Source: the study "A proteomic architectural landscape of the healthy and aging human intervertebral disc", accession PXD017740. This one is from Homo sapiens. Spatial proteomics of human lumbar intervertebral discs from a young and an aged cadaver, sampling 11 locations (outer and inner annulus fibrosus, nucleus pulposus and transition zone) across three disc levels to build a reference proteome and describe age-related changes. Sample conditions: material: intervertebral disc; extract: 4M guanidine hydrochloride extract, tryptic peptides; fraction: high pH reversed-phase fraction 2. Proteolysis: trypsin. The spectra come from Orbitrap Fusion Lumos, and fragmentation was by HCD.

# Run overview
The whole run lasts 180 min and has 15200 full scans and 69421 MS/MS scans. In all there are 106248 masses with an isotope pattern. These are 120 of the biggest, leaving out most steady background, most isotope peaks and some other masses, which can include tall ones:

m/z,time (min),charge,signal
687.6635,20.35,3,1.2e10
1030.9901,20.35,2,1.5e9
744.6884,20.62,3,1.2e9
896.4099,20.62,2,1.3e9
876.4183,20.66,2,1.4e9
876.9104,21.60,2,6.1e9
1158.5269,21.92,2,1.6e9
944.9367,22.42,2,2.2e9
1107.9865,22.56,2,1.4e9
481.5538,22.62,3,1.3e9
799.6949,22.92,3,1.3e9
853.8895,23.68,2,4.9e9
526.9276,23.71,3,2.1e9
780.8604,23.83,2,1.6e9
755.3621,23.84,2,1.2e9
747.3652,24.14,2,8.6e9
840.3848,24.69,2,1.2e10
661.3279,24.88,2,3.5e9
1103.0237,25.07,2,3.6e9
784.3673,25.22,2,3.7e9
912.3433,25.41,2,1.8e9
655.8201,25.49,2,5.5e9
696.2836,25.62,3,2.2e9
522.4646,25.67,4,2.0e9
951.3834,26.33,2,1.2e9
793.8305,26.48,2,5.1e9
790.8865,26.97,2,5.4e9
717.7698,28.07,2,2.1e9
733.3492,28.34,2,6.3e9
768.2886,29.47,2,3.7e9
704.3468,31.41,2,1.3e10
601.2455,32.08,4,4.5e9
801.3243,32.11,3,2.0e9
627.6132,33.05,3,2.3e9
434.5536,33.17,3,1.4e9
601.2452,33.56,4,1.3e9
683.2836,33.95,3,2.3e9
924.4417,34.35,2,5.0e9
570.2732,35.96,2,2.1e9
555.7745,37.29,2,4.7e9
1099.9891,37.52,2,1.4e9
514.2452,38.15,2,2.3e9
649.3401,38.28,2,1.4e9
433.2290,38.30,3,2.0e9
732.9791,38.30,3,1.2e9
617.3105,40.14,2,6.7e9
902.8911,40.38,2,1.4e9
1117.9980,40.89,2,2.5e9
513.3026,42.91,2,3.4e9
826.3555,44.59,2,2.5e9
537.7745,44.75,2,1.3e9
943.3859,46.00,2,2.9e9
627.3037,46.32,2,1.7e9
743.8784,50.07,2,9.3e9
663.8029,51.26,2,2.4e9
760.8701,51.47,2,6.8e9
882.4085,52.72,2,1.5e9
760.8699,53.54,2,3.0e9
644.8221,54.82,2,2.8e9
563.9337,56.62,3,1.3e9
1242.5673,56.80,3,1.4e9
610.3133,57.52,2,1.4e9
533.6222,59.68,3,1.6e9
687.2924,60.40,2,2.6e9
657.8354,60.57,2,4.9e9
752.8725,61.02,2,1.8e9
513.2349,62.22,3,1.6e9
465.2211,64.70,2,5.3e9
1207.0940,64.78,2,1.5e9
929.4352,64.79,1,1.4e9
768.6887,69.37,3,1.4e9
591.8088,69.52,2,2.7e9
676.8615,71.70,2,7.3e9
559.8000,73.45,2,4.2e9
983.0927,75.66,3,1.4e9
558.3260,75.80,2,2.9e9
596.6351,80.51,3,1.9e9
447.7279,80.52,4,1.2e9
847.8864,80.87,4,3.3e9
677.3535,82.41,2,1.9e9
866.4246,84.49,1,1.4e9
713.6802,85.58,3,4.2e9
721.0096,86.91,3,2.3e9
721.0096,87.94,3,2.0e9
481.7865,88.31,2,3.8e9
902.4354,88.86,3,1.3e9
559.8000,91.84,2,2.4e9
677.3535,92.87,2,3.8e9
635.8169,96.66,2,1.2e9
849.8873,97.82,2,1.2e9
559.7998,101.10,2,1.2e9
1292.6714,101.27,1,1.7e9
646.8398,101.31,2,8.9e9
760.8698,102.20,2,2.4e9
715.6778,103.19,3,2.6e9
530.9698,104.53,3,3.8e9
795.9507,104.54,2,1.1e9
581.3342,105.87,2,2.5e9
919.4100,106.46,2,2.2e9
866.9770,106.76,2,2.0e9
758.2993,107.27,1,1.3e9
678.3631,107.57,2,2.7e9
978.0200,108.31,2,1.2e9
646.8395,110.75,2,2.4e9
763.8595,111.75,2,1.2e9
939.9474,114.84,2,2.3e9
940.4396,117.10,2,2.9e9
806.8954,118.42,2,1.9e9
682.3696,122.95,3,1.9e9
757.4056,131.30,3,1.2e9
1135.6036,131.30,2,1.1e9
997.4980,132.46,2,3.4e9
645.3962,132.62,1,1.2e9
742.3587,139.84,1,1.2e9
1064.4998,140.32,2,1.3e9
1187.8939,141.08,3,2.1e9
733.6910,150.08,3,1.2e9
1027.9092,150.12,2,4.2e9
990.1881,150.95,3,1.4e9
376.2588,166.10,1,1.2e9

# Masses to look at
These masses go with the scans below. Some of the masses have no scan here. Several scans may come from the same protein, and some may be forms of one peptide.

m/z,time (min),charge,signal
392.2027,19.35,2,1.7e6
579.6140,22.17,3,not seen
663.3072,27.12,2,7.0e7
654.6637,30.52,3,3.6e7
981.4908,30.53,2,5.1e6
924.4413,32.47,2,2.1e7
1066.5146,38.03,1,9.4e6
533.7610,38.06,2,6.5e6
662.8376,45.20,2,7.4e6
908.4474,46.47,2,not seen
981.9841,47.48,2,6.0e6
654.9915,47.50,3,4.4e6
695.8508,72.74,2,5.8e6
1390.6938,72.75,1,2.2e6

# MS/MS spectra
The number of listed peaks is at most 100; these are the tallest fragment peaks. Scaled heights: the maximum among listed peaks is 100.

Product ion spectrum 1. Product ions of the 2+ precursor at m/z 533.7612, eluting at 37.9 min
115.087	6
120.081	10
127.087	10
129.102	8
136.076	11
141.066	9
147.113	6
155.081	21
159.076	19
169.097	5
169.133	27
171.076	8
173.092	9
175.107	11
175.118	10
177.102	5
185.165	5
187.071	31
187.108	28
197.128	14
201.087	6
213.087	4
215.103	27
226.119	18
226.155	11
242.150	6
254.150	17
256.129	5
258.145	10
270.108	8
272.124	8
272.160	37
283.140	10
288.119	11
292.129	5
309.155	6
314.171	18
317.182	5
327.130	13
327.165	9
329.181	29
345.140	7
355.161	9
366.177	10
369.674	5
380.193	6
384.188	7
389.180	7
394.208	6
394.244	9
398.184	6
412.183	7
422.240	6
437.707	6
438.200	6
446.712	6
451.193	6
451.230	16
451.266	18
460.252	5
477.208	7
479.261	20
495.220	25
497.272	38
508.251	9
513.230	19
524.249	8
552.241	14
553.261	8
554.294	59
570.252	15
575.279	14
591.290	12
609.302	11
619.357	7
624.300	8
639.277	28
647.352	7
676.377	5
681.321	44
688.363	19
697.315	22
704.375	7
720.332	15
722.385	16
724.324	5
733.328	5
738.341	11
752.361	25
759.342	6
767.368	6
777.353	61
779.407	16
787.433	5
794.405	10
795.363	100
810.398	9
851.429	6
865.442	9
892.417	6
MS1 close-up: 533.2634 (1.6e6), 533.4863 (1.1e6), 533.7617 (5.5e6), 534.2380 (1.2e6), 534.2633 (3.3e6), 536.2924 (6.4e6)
Peak assignments:
m/z 175.107: y_2 +VG
m/z 272.160: y_3 +P
m/z 329.181: y_4 +G
m/z 497.272: y_6 +PA
m/z 554.294: y_7 +G
m/z 722.385: y_9 +PA
m/z 779.407: y_10 +G
m/z 187.071: b_2 +GE
m/z 288.119: b_3 +T
m/z 345.140: b_4 +G
m/z 513.230: b_6 +PA
m/z 570.252: b_7 +G
m/z 738.341: b_9 +PA
m/z 795.363: b_10 +G
m/z 892.417: b_11 +P
m/z 254.150: y_3-H2O
m/z 270.108: b_3-H2O
m/z 327.130: b_4-H2O
m/z 495.220: b_6-H2O
m/z 552.241: b_7-H2O
m/z 720.332: b_9-H2O
m/z 777.353: b_10-H2O
m/z 159.076: a_2
m/z 767.368: a_10
m/z 127.087: internal GP-CO
m/z 155.081: internal GP
m/z 169.097: internal PA
m/z 169.133: internal PV-CO
m/z 197.128: internal PV
m/z 226.119: internal GPA
m/z 256.129: internal TGP
m/z 283.140: internal GPAG
m/z 327.165: internal TGPA
m/z 394.208: internal PAGPA
m/z 422.240: internal PAGPV
m/z 451.230: internal PAGPAG
Best candidate: GETGPAGPAGPVG
Reliability: 99%

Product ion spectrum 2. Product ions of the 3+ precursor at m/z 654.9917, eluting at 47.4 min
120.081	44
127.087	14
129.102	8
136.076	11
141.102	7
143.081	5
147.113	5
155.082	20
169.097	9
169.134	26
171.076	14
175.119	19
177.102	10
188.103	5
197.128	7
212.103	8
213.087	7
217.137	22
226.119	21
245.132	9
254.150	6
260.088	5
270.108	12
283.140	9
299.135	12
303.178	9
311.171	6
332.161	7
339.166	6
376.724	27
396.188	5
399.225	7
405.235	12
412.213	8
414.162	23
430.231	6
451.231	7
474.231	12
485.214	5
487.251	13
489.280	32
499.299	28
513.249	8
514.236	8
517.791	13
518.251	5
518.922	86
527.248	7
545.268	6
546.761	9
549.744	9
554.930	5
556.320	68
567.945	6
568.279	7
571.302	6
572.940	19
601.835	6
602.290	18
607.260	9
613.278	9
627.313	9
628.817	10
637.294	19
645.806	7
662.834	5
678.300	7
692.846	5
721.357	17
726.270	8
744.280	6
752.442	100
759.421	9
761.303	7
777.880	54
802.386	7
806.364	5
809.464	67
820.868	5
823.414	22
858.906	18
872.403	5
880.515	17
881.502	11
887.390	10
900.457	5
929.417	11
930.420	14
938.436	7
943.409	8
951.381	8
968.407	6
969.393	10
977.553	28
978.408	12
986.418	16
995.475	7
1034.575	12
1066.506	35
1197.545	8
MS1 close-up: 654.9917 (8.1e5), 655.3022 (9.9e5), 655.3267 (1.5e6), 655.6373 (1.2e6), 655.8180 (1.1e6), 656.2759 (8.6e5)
Peak assignments:
m/z 175.119: y_1 +R
m/z 303.178: y_3 +GA
m/z 499.299: y_5 +PV
m/z 556.320: y_6 +G
m/z 752.442: y_8 +PV
m/z 376.724: y_8^2
m/z 809.464: y_9 +G
m/z 405.235: y_9^2
m/z 977.553: y_11 +PA
m/z 489.280: y_11^2
m/z 1034.575: y_12 +G
m/z 517.791: y_12^2
m/z 601.835: y_14^2 +PA
m/z 260.088: b_3 +SGD
m/z 761.303: b_8
m/z 986.418: b_11 +PAG
m/z 744.280: b_8-NH3
m/z 968.407: b_11-H2O
m/z 969.393: b_11-NH3
m/z 226.119: internal GPA
m/z 254.150: internal GPV
m/z 283.140: internal GPAG
m/z 311.171: internal GPVG
m/z 451.231: internal PAGPAG
Best candidate: SGDR(+0.98)GETGPAGPAGPVGPVGAR
Reliability: 90%

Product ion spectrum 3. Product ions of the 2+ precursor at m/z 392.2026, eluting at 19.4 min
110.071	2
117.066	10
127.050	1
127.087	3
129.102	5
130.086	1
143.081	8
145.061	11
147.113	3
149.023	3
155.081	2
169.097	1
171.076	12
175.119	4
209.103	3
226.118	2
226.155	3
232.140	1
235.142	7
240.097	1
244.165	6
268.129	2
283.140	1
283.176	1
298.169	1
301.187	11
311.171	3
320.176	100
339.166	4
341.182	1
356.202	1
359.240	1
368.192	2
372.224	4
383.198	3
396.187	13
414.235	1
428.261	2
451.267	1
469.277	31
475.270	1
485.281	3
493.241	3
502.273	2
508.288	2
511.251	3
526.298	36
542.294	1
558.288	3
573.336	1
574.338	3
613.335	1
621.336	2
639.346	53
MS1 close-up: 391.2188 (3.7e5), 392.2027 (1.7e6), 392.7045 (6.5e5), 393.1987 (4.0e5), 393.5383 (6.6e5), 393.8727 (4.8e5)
Peak assignments: -
Best candidate: not identified

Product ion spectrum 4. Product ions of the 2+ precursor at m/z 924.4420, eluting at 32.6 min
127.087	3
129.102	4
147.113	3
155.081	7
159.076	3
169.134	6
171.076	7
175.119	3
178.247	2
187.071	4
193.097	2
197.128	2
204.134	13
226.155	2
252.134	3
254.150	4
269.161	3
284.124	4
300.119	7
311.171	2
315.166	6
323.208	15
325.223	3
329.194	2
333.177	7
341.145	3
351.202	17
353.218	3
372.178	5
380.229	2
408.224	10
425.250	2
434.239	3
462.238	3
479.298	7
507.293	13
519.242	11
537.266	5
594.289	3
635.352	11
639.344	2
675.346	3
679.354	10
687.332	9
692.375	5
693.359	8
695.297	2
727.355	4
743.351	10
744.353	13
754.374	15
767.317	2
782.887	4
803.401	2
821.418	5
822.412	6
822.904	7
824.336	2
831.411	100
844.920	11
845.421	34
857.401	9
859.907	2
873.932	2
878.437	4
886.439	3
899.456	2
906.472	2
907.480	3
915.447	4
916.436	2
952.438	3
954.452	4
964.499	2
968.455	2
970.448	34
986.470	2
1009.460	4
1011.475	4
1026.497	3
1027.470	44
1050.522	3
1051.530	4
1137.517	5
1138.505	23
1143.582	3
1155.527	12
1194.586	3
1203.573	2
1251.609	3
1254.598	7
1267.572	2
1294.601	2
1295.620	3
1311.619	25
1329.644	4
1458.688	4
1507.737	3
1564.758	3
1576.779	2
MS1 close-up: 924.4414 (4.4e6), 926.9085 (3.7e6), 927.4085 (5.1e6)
Peak assignments:
m/z 147.113: y_1 +K
m/z 204.134: y_2 +G
m/z 333.177: y_3 +E
m/z 519.242: y_5 +GE
m/z 687.332: y_7 +PA
m/z 744.353: y_8 +G
m/z 857.401: y_9 +P(+15.99)
m/z 970.448: y_10 +P(+15.99)
m/z 1027.470: y_11 +G
m/z 1155.527: y_12 +Q
m/z 1254.598: y_13 +V
m/z 1311.619: y_14 +G
m/z 1507.737: y_16 +PV
m/z 754.374: y_16^2
m/z 1564.758: y_17 +G
m/z 782.887: y_17^2
m/z 831.411: y_18^2 +P
m/z 187.071: b_2 +GE
m/z 284.124: b_3 +P
m/z 341.145: b_4 +G
m/z 537.266: b_6 +PV
m/z 594.289: b_7 +G
m/z 693.359: b_8 +V
m/z 821.418: b_9 +Q
m/z 878.437: b_10 +G
m/z 1329.644: b_15
m/z 129.102: y_1-H2O
m/z 315.166: y_3-H2O
m/z 952.438: y_10-H2O
m/z 1009.460: y_11-H2O
m/z 1137.517: y_12-H2O
m/z 1138.505: y_12-NH3
m/z 1294.601: y_14-NH3
m/z 822.412: y_18-H2O^2
m/z 822.904: y_18-NH3^2
m/z 675.346: b_8-H2O
m/z 803.401: b_9-H2O
m/z 159.076: a_2
m/z 127.087: internal PG-CO
m/z 155.081: internal PG
m/z 169.134: internal PV-CO
m/z 171.076: internal GP(+15.99)
m/z 197.128: internal PV
m/z 252.134: internal PGP
m/z 254.150: internal GPV
m/z 311.171: internal GPVG
m/z 351.202: internal PGPV
m/z 353.218: internal PVGV
m/z 408.224: internal PGPVG
m/z 507.293: internal PGPVGV
Best candidate: GEPGPVGVQGP(+15.99)P(+15.99)GPAGEEGK
Reliability: 90%

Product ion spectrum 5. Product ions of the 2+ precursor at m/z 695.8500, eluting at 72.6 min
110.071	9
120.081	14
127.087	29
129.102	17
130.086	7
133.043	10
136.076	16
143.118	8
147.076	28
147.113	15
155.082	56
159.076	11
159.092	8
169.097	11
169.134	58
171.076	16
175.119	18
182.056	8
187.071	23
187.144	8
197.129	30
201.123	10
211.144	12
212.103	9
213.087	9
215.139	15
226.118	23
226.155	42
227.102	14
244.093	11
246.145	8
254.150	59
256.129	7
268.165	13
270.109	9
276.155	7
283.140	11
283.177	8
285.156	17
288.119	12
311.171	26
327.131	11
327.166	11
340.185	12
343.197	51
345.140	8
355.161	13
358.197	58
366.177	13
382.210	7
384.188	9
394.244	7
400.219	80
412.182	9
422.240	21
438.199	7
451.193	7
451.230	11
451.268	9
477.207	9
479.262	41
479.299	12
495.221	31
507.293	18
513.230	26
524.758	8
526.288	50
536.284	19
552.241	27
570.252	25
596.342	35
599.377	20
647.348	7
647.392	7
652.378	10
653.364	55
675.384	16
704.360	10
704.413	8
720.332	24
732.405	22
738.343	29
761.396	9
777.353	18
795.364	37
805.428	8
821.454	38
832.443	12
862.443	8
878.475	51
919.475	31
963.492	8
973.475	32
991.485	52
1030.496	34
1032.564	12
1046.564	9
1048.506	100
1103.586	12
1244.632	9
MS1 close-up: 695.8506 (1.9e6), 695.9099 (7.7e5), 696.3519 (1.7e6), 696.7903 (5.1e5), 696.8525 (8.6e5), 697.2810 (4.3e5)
Compared with scan 1, this peptide measures about 324.18 Da heavier. Recurring here: scan 1's b_2, b_3, b_4, b_6, b_7, b_9 and b_10. Shifted by that mass: that scan's y_3 to 596.342 (y_7 here), y_4 to 653.364 (y_8 here), y_6 to 821.454 (y_10 here), y_7 to 878.475 (y_11 here), y_9 to 1046.564 (y_13 here).
Peak assignments:
m/z 147.076: y_2 +GA
m/z 246.145: y_3 +V
m/z 343.197: y_4 +P
m/z 400.219: y_5 +G
m/z 596.342: y_7 +PV
m/z 653.364: y_8 +G
m/z 821.454: y_10 +PA
m/z 878.475: y_11 +G
m/z 1046.564: y_13 +PA
m/z 1103.586: y_14 +G
m/z 187.071: b_2 +GE
m/z 288.119: b_3 +T
m/z 345.140: b_4 +G
m/z 513.230: b_6 +PA
m/z 570.252: b_7 +G
m/z 738.343: b_9 +PA
m/z 795.364: b_10 +G
m/z 991.485: b_12 +PV
m/z 1048.506: b_13 +G
m/z 1244.632: b_15 +PV
m/z 270.109: b_3-H2O
m/z 327.131: b_4-H2O
m/z 495.221: b_6-H2O
m/z 552.241: b_7-H2O
m/z 720.332: b_9-H2O
m/z 777.353: b_10-H2O
m/z 973.475: b_12-H2O
m/z 1030.496: b_13-H2O
m/z 159.076: a_2
m/z 963.492: a_12
m/z 127.087: internal GP-CO
m/z 155.082: internal GP
m/z 169.097: internal PA
m/z 169.134: internal PV-CO
m/z 197.129: internal PV
m/z 226.118: internal GPA
m/z 254.150: internal GPV
m/z 256.129: internal TGP
m/z 283.140: internal GPAG
m/z 311.171: internal GPVG
m/z 327.166: internal TGPA
m/z 422.240: internal PAGPV
m/z 451.230: internal PAGPAG
m/z 479.262: internal PAGPVG
m/z 507.293: internal PVGPVG
Best candidate: GETGPAGPAGPVGPVGA
Reliability: 99%

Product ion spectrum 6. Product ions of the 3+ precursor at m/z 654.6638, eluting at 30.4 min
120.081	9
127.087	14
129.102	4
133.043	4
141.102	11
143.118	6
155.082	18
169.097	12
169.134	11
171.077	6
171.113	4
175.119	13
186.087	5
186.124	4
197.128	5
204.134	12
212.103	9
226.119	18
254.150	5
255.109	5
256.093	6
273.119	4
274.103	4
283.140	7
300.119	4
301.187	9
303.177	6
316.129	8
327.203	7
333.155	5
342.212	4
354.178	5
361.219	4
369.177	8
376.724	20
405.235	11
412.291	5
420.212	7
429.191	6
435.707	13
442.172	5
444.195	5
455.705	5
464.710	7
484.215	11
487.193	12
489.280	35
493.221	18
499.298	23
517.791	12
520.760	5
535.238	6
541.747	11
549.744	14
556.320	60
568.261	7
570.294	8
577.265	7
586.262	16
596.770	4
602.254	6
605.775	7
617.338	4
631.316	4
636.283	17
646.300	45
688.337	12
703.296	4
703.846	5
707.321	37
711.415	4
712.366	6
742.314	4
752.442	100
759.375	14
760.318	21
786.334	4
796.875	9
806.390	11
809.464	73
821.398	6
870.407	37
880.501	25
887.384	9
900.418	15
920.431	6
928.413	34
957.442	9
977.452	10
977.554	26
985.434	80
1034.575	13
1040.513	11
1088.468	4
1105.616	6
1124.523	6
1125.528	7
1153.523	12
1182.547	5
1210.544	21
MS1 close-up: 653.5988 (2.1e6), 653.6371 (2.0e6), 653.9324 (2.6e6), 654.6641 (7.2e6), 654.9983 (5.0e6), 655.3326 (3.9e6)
Relative to scan 2, this peptide measures about 0.98 Da lighter. Recurring here: scan 2's y_8, y_8^2, y_9, y_9^2, y_11, y_11^2, y_12 and y_12^2. Moved by the same mass: scan 2's b_8 to 760.318, b_11 to 985.434.
Peak assignments:
m/z 175.119: y_1 +R
m/z 303.177: y_3 +GA
m/z 499.298: y_5 +PV
m/z 556.320: y_6 +G
m/z 752.442: y_8 +PV
m/z 376.724: y_8^2
m/z 809.464: y_9 +G
m/z 405.235: y_9^2
m/z 880.501: y_10 +A
m/z 977.554: y_11 +P
m/z 489.280: y_11^2
m/z 1034.575: y_12 +G
m/z 517.791: y_12^2
m/z 1105.616: y_13 +A
m/z 602.254: b_6
m/z 703.296: b_7 +T
m/z 760.318: b_8 +G
m/z 429.191: b_9^2 +P
m/z 928.413: b_10 +A
m/z 464.710: b_10^2
m/z 985.434: b_11 +G
m/z 493.221: b_11^2
m/z 541.747: b_12^2 +P
m/z 1153.523: b_13 +A
m/z 577.265: b_13^2
m/z 1210.544: b_14 +G
m/z 605.775: b_14^2
m/z 742.314: b_8-H2O
m/z 455.705: b_10-H2O^2
m/z 484.215: b_11-H2O^2
m/z 568.261: b_13-H2O^2
m/z 596.770: b_14-H2O^2
m/z 821.398: b_19-H2O^2
m/z 900.418: a_10
m/z 957.442: a_11
m/z 1125.528: a_13
m/z 1182.547: a_14
m/z 127.087: internal GP-CO
m/z 141.102: internal PA-CO
m/z 155.082: internal GP
m/z 169.097: internal PA
m/z 169.134: internal PV-CO
m/z 197.128: internal PV
m/z 226.119: internal GPA
m/z 254.150: internal GPV
m/z 283.140: internal GPAG
Best candidate: SGDRGETGPAGPAGPVGPVGAR
Reliability: 99%

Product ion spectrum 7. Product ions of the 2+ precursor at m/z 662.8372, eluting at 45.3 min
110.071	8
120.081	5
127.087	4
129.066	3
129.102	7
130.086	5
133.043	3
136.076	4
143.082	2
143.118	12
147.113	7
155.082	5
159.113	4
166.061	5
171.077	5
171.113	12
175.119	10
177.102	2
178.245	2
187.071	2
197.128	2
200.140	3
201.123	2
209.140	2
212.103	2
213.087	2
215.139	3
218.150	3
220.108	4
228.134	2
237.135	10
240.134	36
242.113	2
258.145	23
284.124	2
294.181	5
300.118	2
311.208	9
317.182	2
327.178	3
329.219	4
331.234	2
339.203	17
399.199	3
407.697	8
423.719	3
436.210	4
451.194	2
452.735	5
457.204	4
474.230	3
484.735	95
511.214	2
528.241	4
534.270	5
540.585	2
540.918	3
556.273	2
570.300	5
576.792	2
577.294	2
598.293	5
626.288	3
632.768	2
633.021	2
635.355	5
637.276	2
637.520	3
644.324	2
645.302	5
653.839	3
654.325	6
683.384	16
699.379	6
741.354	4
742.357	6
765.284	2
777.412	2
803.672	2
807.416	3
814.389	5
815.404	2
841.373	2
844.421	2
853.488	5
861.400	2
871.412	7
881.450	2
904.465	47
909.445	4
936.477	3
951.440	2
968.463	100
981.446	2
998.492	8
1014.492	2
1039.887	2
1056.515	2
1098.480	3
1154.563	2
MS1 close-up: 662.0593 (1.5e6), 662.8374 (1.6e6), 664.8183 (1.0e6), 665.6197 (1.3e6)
Peak assignments:
m/z 175.119: y_1 +R
m/z 570.300: y_6
m/z 814.389: y_8 +PM(+15.99)
m/z 407.697: y_8^2
m/z 871.412: y_9 +G
m/z 436.210: y_9^2
m/z 968.463: y_10 +P
m/z 484.735: y_10^2
m/z 534.270: y_11^2 +V
m/z 1154.563: y_12 +S
m/z 171.113: b_2 +GI
m/z 258.145: b_3 +S
m/z 909.445: b_10
m/z 399.199: y_4-NH3
m/z 807.416: y_9-CH4SO
m/z 904.465: y_10-CH4SO
m/z 951.440: y_10-NH3
m/z 452.735: y_10-CH4SO^2
m/z 240.134: b_3-H2O
m/z 339.203: b_4-H2O
m/z 143.118: a_2
m/z 881.450: a_10
m/z 653.839: parent-H2O^2
m/z 654.325: parent-NH3^2
m/z 127.087: internal PG-CO
m/z 155.082: internal PG
m/z 197.128: internal VP
m/z 201.123: internal IS
m/z 242.113: internal GPS
Best candidate: GISVPGPM(+15.99)GPSGPR
Reliability: 90%
Other candidates: GISVPGP(+15.99)MGPSGPR (5%)

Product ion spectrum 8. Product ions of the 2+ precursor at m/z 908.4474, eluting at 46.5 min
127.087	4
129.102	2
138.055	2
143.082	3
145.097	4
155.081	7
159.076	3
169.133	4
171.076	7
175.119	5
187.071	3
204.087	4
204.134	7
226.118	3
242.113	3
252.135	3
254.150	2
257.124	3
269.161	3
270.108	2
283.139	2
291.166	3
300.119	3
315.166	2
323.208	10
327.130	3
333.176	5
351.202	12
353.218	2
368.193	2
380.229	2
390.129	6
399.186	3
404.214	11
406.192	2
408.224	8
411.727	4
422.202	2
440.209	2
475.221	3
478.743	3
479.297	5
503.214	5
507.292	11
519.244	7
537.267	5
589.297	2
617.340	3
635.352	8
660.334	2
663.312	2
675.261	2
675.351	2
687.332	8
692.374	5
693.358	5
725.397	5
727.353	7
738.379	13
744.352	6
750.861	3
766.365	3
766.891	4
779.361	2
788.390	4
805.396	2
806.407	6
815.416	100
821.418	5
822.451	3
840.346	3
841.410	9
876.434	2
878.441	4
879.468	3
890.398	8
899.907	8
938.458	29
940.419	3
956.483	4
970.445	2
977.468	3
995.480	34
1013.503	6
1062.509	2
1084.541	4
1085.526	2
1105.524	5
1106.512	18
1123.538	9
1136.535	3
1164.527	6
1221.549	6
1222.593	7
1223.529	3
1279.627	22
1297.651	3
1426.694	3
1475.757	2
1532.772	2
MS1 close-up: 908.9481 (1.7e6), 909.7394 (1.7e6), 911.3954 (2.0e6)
Relative to scan 4, the neutral mass is about 31.99 Da lighter. The peaks in common include scan 4's b_8, b_9, b_10, y_2, y_3, y_5, y_7 and y_8. Shifted by that mass: scan 4's b_15 to 1297.651, y_10 to 938.458, y_11 to 995.480, y_12 to 1123.538, y_14 to 1279.627.
Peak assignments:
m/z 204.134: y_2 +GK
m/z 333.176: y_3 +E
m/z 519.244: y_5 +GE
m/z 687.332: y_7 +PA
m/z 744.352: y_8 +G
m/z 841.410: y_9 +P
m/z 938.458: y_10 +P
m/z 995.480: y_11 +G
m/z 1123.538: y_12 +Q
m/z 1279.627: y_14 +GV
m/z 1475.757: y_16 +PV
m/z 738.379: y_16^2
m/z 1532.772: y_17 +G
m/z 766.891: y_17^2
m/z 815.416: y_18^2 +P
m/z 187.071: b_2 +GE
m/z 537.267: b_6
m/z 693.358: b_8 +GV
m/z 821.418: b_9 +Q
m/z 878.441: b_10 +G
m/z 1297.651: b_15
m/z 129.102: y_1-H2O
m/z 315.166: y_3-H2O
m/z 977.468: y_11-H2O
m/z 1105.524: y_12-H2O
m/z 1106.512: y_12-NH3
m/z 806.407: y_18-H2O^2
m/z 675.351: b_8-H2O
m/z 159.076: a_2
m/z 127.087: internal PG-CO
m/z 155.081: internal PG
m/z 226.118: internal GPA
m/z 252.135: internal PGP
m/z 254.150: internal GPV
m/z 283.139: internal QGP
m/z 351.202: internal PGPV
m/z 353.218: internal PVGV
m/z 408.224: internal PGPVG
m/z 507.292: internal PGPVGV
Best candidate: GEPGPVGVQGPPGPAGEEGK
Reliability: 99%

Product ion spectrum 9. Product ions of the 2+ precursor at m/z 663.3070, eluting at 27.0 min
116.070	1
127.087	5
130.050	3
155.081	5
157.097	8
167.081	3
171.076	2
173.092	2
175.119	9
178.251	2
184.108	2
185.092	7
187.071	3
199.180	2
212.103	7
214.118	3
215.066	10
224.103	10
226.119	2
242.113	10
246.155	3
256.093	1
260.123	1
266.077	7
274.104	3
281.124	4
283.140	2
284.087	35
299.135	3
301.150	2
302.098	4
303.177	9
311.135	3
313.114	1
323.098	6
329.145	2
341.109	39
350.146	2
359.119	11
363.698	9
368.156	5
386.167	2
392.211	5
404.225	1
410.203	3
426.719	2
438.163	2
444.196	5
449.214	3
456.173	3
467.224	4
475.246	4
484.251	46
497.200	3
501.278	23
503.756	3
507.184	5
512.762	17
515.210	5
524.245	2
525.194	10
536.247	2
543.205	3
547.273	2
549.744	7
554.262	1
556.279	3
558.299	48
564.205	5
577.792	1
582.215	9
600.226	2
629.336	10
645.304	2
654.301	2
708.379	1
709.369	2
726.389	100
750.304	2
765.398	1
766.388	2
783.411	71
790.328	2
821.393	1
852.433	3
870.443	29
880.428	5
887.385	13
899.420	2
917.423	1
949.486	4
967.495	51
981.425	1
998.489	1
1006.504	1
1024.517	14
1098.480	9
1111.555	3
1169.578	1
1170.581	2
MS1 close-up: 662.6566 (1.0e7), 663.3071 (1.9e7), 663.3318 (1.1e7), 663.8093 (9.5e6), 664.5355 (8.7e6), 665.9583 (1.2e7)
Peak assignments:
m/z 175.119: y_1 +R
m/z 246.155: y_2 +A
m/z 303.177: y_3 +G
m/z 404.225: y_4 +T
m/z 501.278: y_5 +P
m/z 558.299: y_6 +G
m/z 629.336: y_7 +A
m/z 726.389: y_8 +P
m/z 363.698: y_8^2
m/z 783.411: y_9 +G
m/z 392.211: y_9^2
m/z 870.443: y_10 +S
m/z 967.495: y_11 +P
m/z 484.251: y_11^2
m/z 1024.517: y_12 +G
m/z 512.762: y_12^2
m/z 1111.555: y_13 +S
m/z 556.279: y_13^2
m/z 215.066: b_2 +(+27.99)-GE
m/z 302.098: b_3 +S
m/z 359.119: b_4 +G
m/z 456.173: b_5 +P
m/z 543.205: b_6 +S
m/z 600.226: b_7 +G
m/z 708.379: y_8-H2O
m/z 709.369: y_8-NH3
m/z 765.398: y_9-H2O
m/z 766.388: y_9-NH3
m/z 852.433: y_10-H2O
m/z 426.719: y_10-H2O^2
m/z 949.486: y_11-H2O
m/z 475.246: y_11-H2O^2
m/z 1006.504: y_12-H2O
m/z 503.756: y_12-H2O^2
m/z 547.273: y_13-H2O^2
m/z 284.087: b_3-H2O
m/z 341.109: b_4-H2O
m/z 438.163: b_5-H2O
m/z 525.194: b_6-H2O
m/z 582.215: b_7-H2O
m/z 750.304: b_9-H2O
m/z 187.071: a_2
m/z 274.104: a_3
m/z 515.210: a_6
m/z 654.301: parent-H2O^2
m/z 127.087: internal GP-CO
m/z 155.081: internal GP
m/z 157.097: internal PS-CO
m/z 167.081: internal PS-H2O
m/z 185.092: internal PS
m/z 224.103: internal SGP-H2O
m/z 226.119: internal GPA
m/z 242.113: internal SGP
m/z 283.140: internal GPAG
m/z 299.135: internal GPSG
m/z 329.145: internal SGPS
m/z 410.203: internal PSGPA
m/z 467.224: internal PSGPAG
Best candidate: (+27.99)-GESGPSGPAGPTGAR
Reliability: 85%

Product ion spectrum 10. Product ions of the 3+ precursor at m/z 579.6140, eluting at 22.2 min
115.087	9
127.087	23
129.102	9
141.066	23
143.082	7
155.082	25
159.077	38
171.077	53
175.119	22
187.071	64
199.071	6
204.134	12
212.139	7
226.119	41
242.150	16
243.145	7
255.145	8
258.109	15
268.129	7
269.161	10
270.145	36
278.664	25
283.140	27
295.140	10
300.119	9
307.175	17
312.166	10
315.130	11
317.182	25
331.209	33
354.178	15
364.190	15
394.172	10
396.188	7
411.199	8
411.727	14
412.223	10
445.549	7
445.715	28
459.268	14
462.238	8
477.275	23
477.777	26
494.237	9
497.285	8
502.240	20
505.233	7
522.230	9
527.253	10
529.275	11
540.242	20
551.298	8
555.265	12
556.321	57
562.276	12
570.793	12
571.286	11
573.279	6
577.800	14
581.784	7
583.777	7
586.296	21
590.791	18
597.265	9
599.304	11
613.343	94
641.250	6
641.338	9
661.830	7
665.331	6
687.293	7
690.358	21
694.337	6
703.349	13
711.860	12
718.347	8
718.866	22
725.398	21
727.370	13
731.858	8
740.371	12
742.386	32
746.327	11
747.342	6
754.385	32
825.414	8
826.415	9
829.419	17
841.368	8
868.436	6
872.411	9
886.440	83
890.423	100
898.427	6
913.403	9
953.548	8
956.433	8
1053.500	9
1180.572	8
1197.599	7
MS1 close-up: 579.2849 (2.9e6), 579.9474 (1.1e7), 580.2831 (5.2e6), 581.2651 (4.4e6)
Peak assignments:
m/z 175.119: y_1 +R
m/z 331.209: y_3 +GV
m/z 459.268: y_4 +Q
m/z 556.321: y_5 +P
m/z 278.664: y_5^2
m/z 613.343: y_6 +G
m/z 307.175: y_6^2
m/z 742.386: y_7 +E
m/z 829.419: y_8 +S
m/z 886.440: y_9 +G
m/z 570.793: y_11^2 +PR(+0.98)
m/z 1197.599: y_12 +G
m/z 599.304: y_12^2
m/z 711.860: y_14^2 +PQ
m/z 740.371: y_15^2 +G
m/z 187.071: b_2 +GE
m/z 258.109: b_3 +A
m/z 315.130: b_4 +G
m/z 540.242: b_6 +PQ
m/z 597.265: b_7 +G
m/z 868.436: y_9-H2O
m/z 562.276: y_11-NH3^2
m/z 1180.572: y_12-NH3
m/z 590.791: y_12-NH3^2
m/z 703.349: y_14-NH3^2
m/z 731.858: y_15-NH3^2
m/z 394.172: b_5-H2O
m/z 522.230: b_6-H2O
m/z 445.715: b_10-H2O^2
m/z 159.077: a_2
m/z 127.087: internal GP-CO
m/z 155.082: internal GP
m/z 226.119: internal PQ
m/z 255.145: internal PR(+0.98)
m/z 283.140: internal GPQ
m/z 312.166: internal GPR(+0.98)
m/z 354.178: internal AGPQ
Best candidate: GEAGPQGPR(+0.98)GSEGPQGVR
Reliability: 90%

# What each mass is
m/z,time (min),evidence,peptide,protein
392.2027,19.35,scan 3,unknown,-
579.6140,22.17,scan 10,GEAGPQGPR(+0.98)GSEGPQGVR,COL1A1
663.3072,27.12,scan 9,(+27.99)-GESGPSGPAGPTGAR,COL1A1
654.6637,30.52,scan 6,SGDRGETGPAGPAGPVGPVGAR,COL1A1
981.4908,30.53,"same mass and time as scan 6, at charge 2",SGDRGETGPAGPAGPVGPVGAR,COL1A1
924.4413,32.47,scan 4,GEPGPVGVQGP(+15.99)P(+15.99)GPAGEEGK,COL1A1
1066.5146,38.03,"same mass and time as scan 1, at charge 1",GETGPAGPAGPVG,COL1A1
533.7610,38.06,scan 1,GETGPAGPAGPVG,COL1A1
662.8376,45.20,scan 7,GISVPGPM(+15.99)GPSGPR (site uncertain),COL1A1
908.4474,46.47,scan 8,GEPGPVGVQGPPGPAGEEGK,COL1A1
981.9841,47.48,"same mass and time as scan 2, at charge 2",SGDR(+0.98)GETGPAGPAGPVGPVGAR,COL1A1
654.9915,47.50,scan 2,SGDR(+0.98)GETGPAGPAGPVGPVGAR,COL1A1
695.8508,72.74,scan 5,GETGPAGPAGPVGPVGA,COL1A1
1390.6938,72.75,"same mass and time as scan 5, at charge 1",GETGPAGPAGPVGPVGA,COL1A1

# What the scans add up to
- Scans 1, 2, 4, 5, 6, 7, 8, 9 and 10: 7 peptides of Collagen alpha-1(I) chain (COL1A1, P02452). These scans cover residues 174-187, 353-370, 449-468, 782-796 and 1063-1084 of its 1464 residues.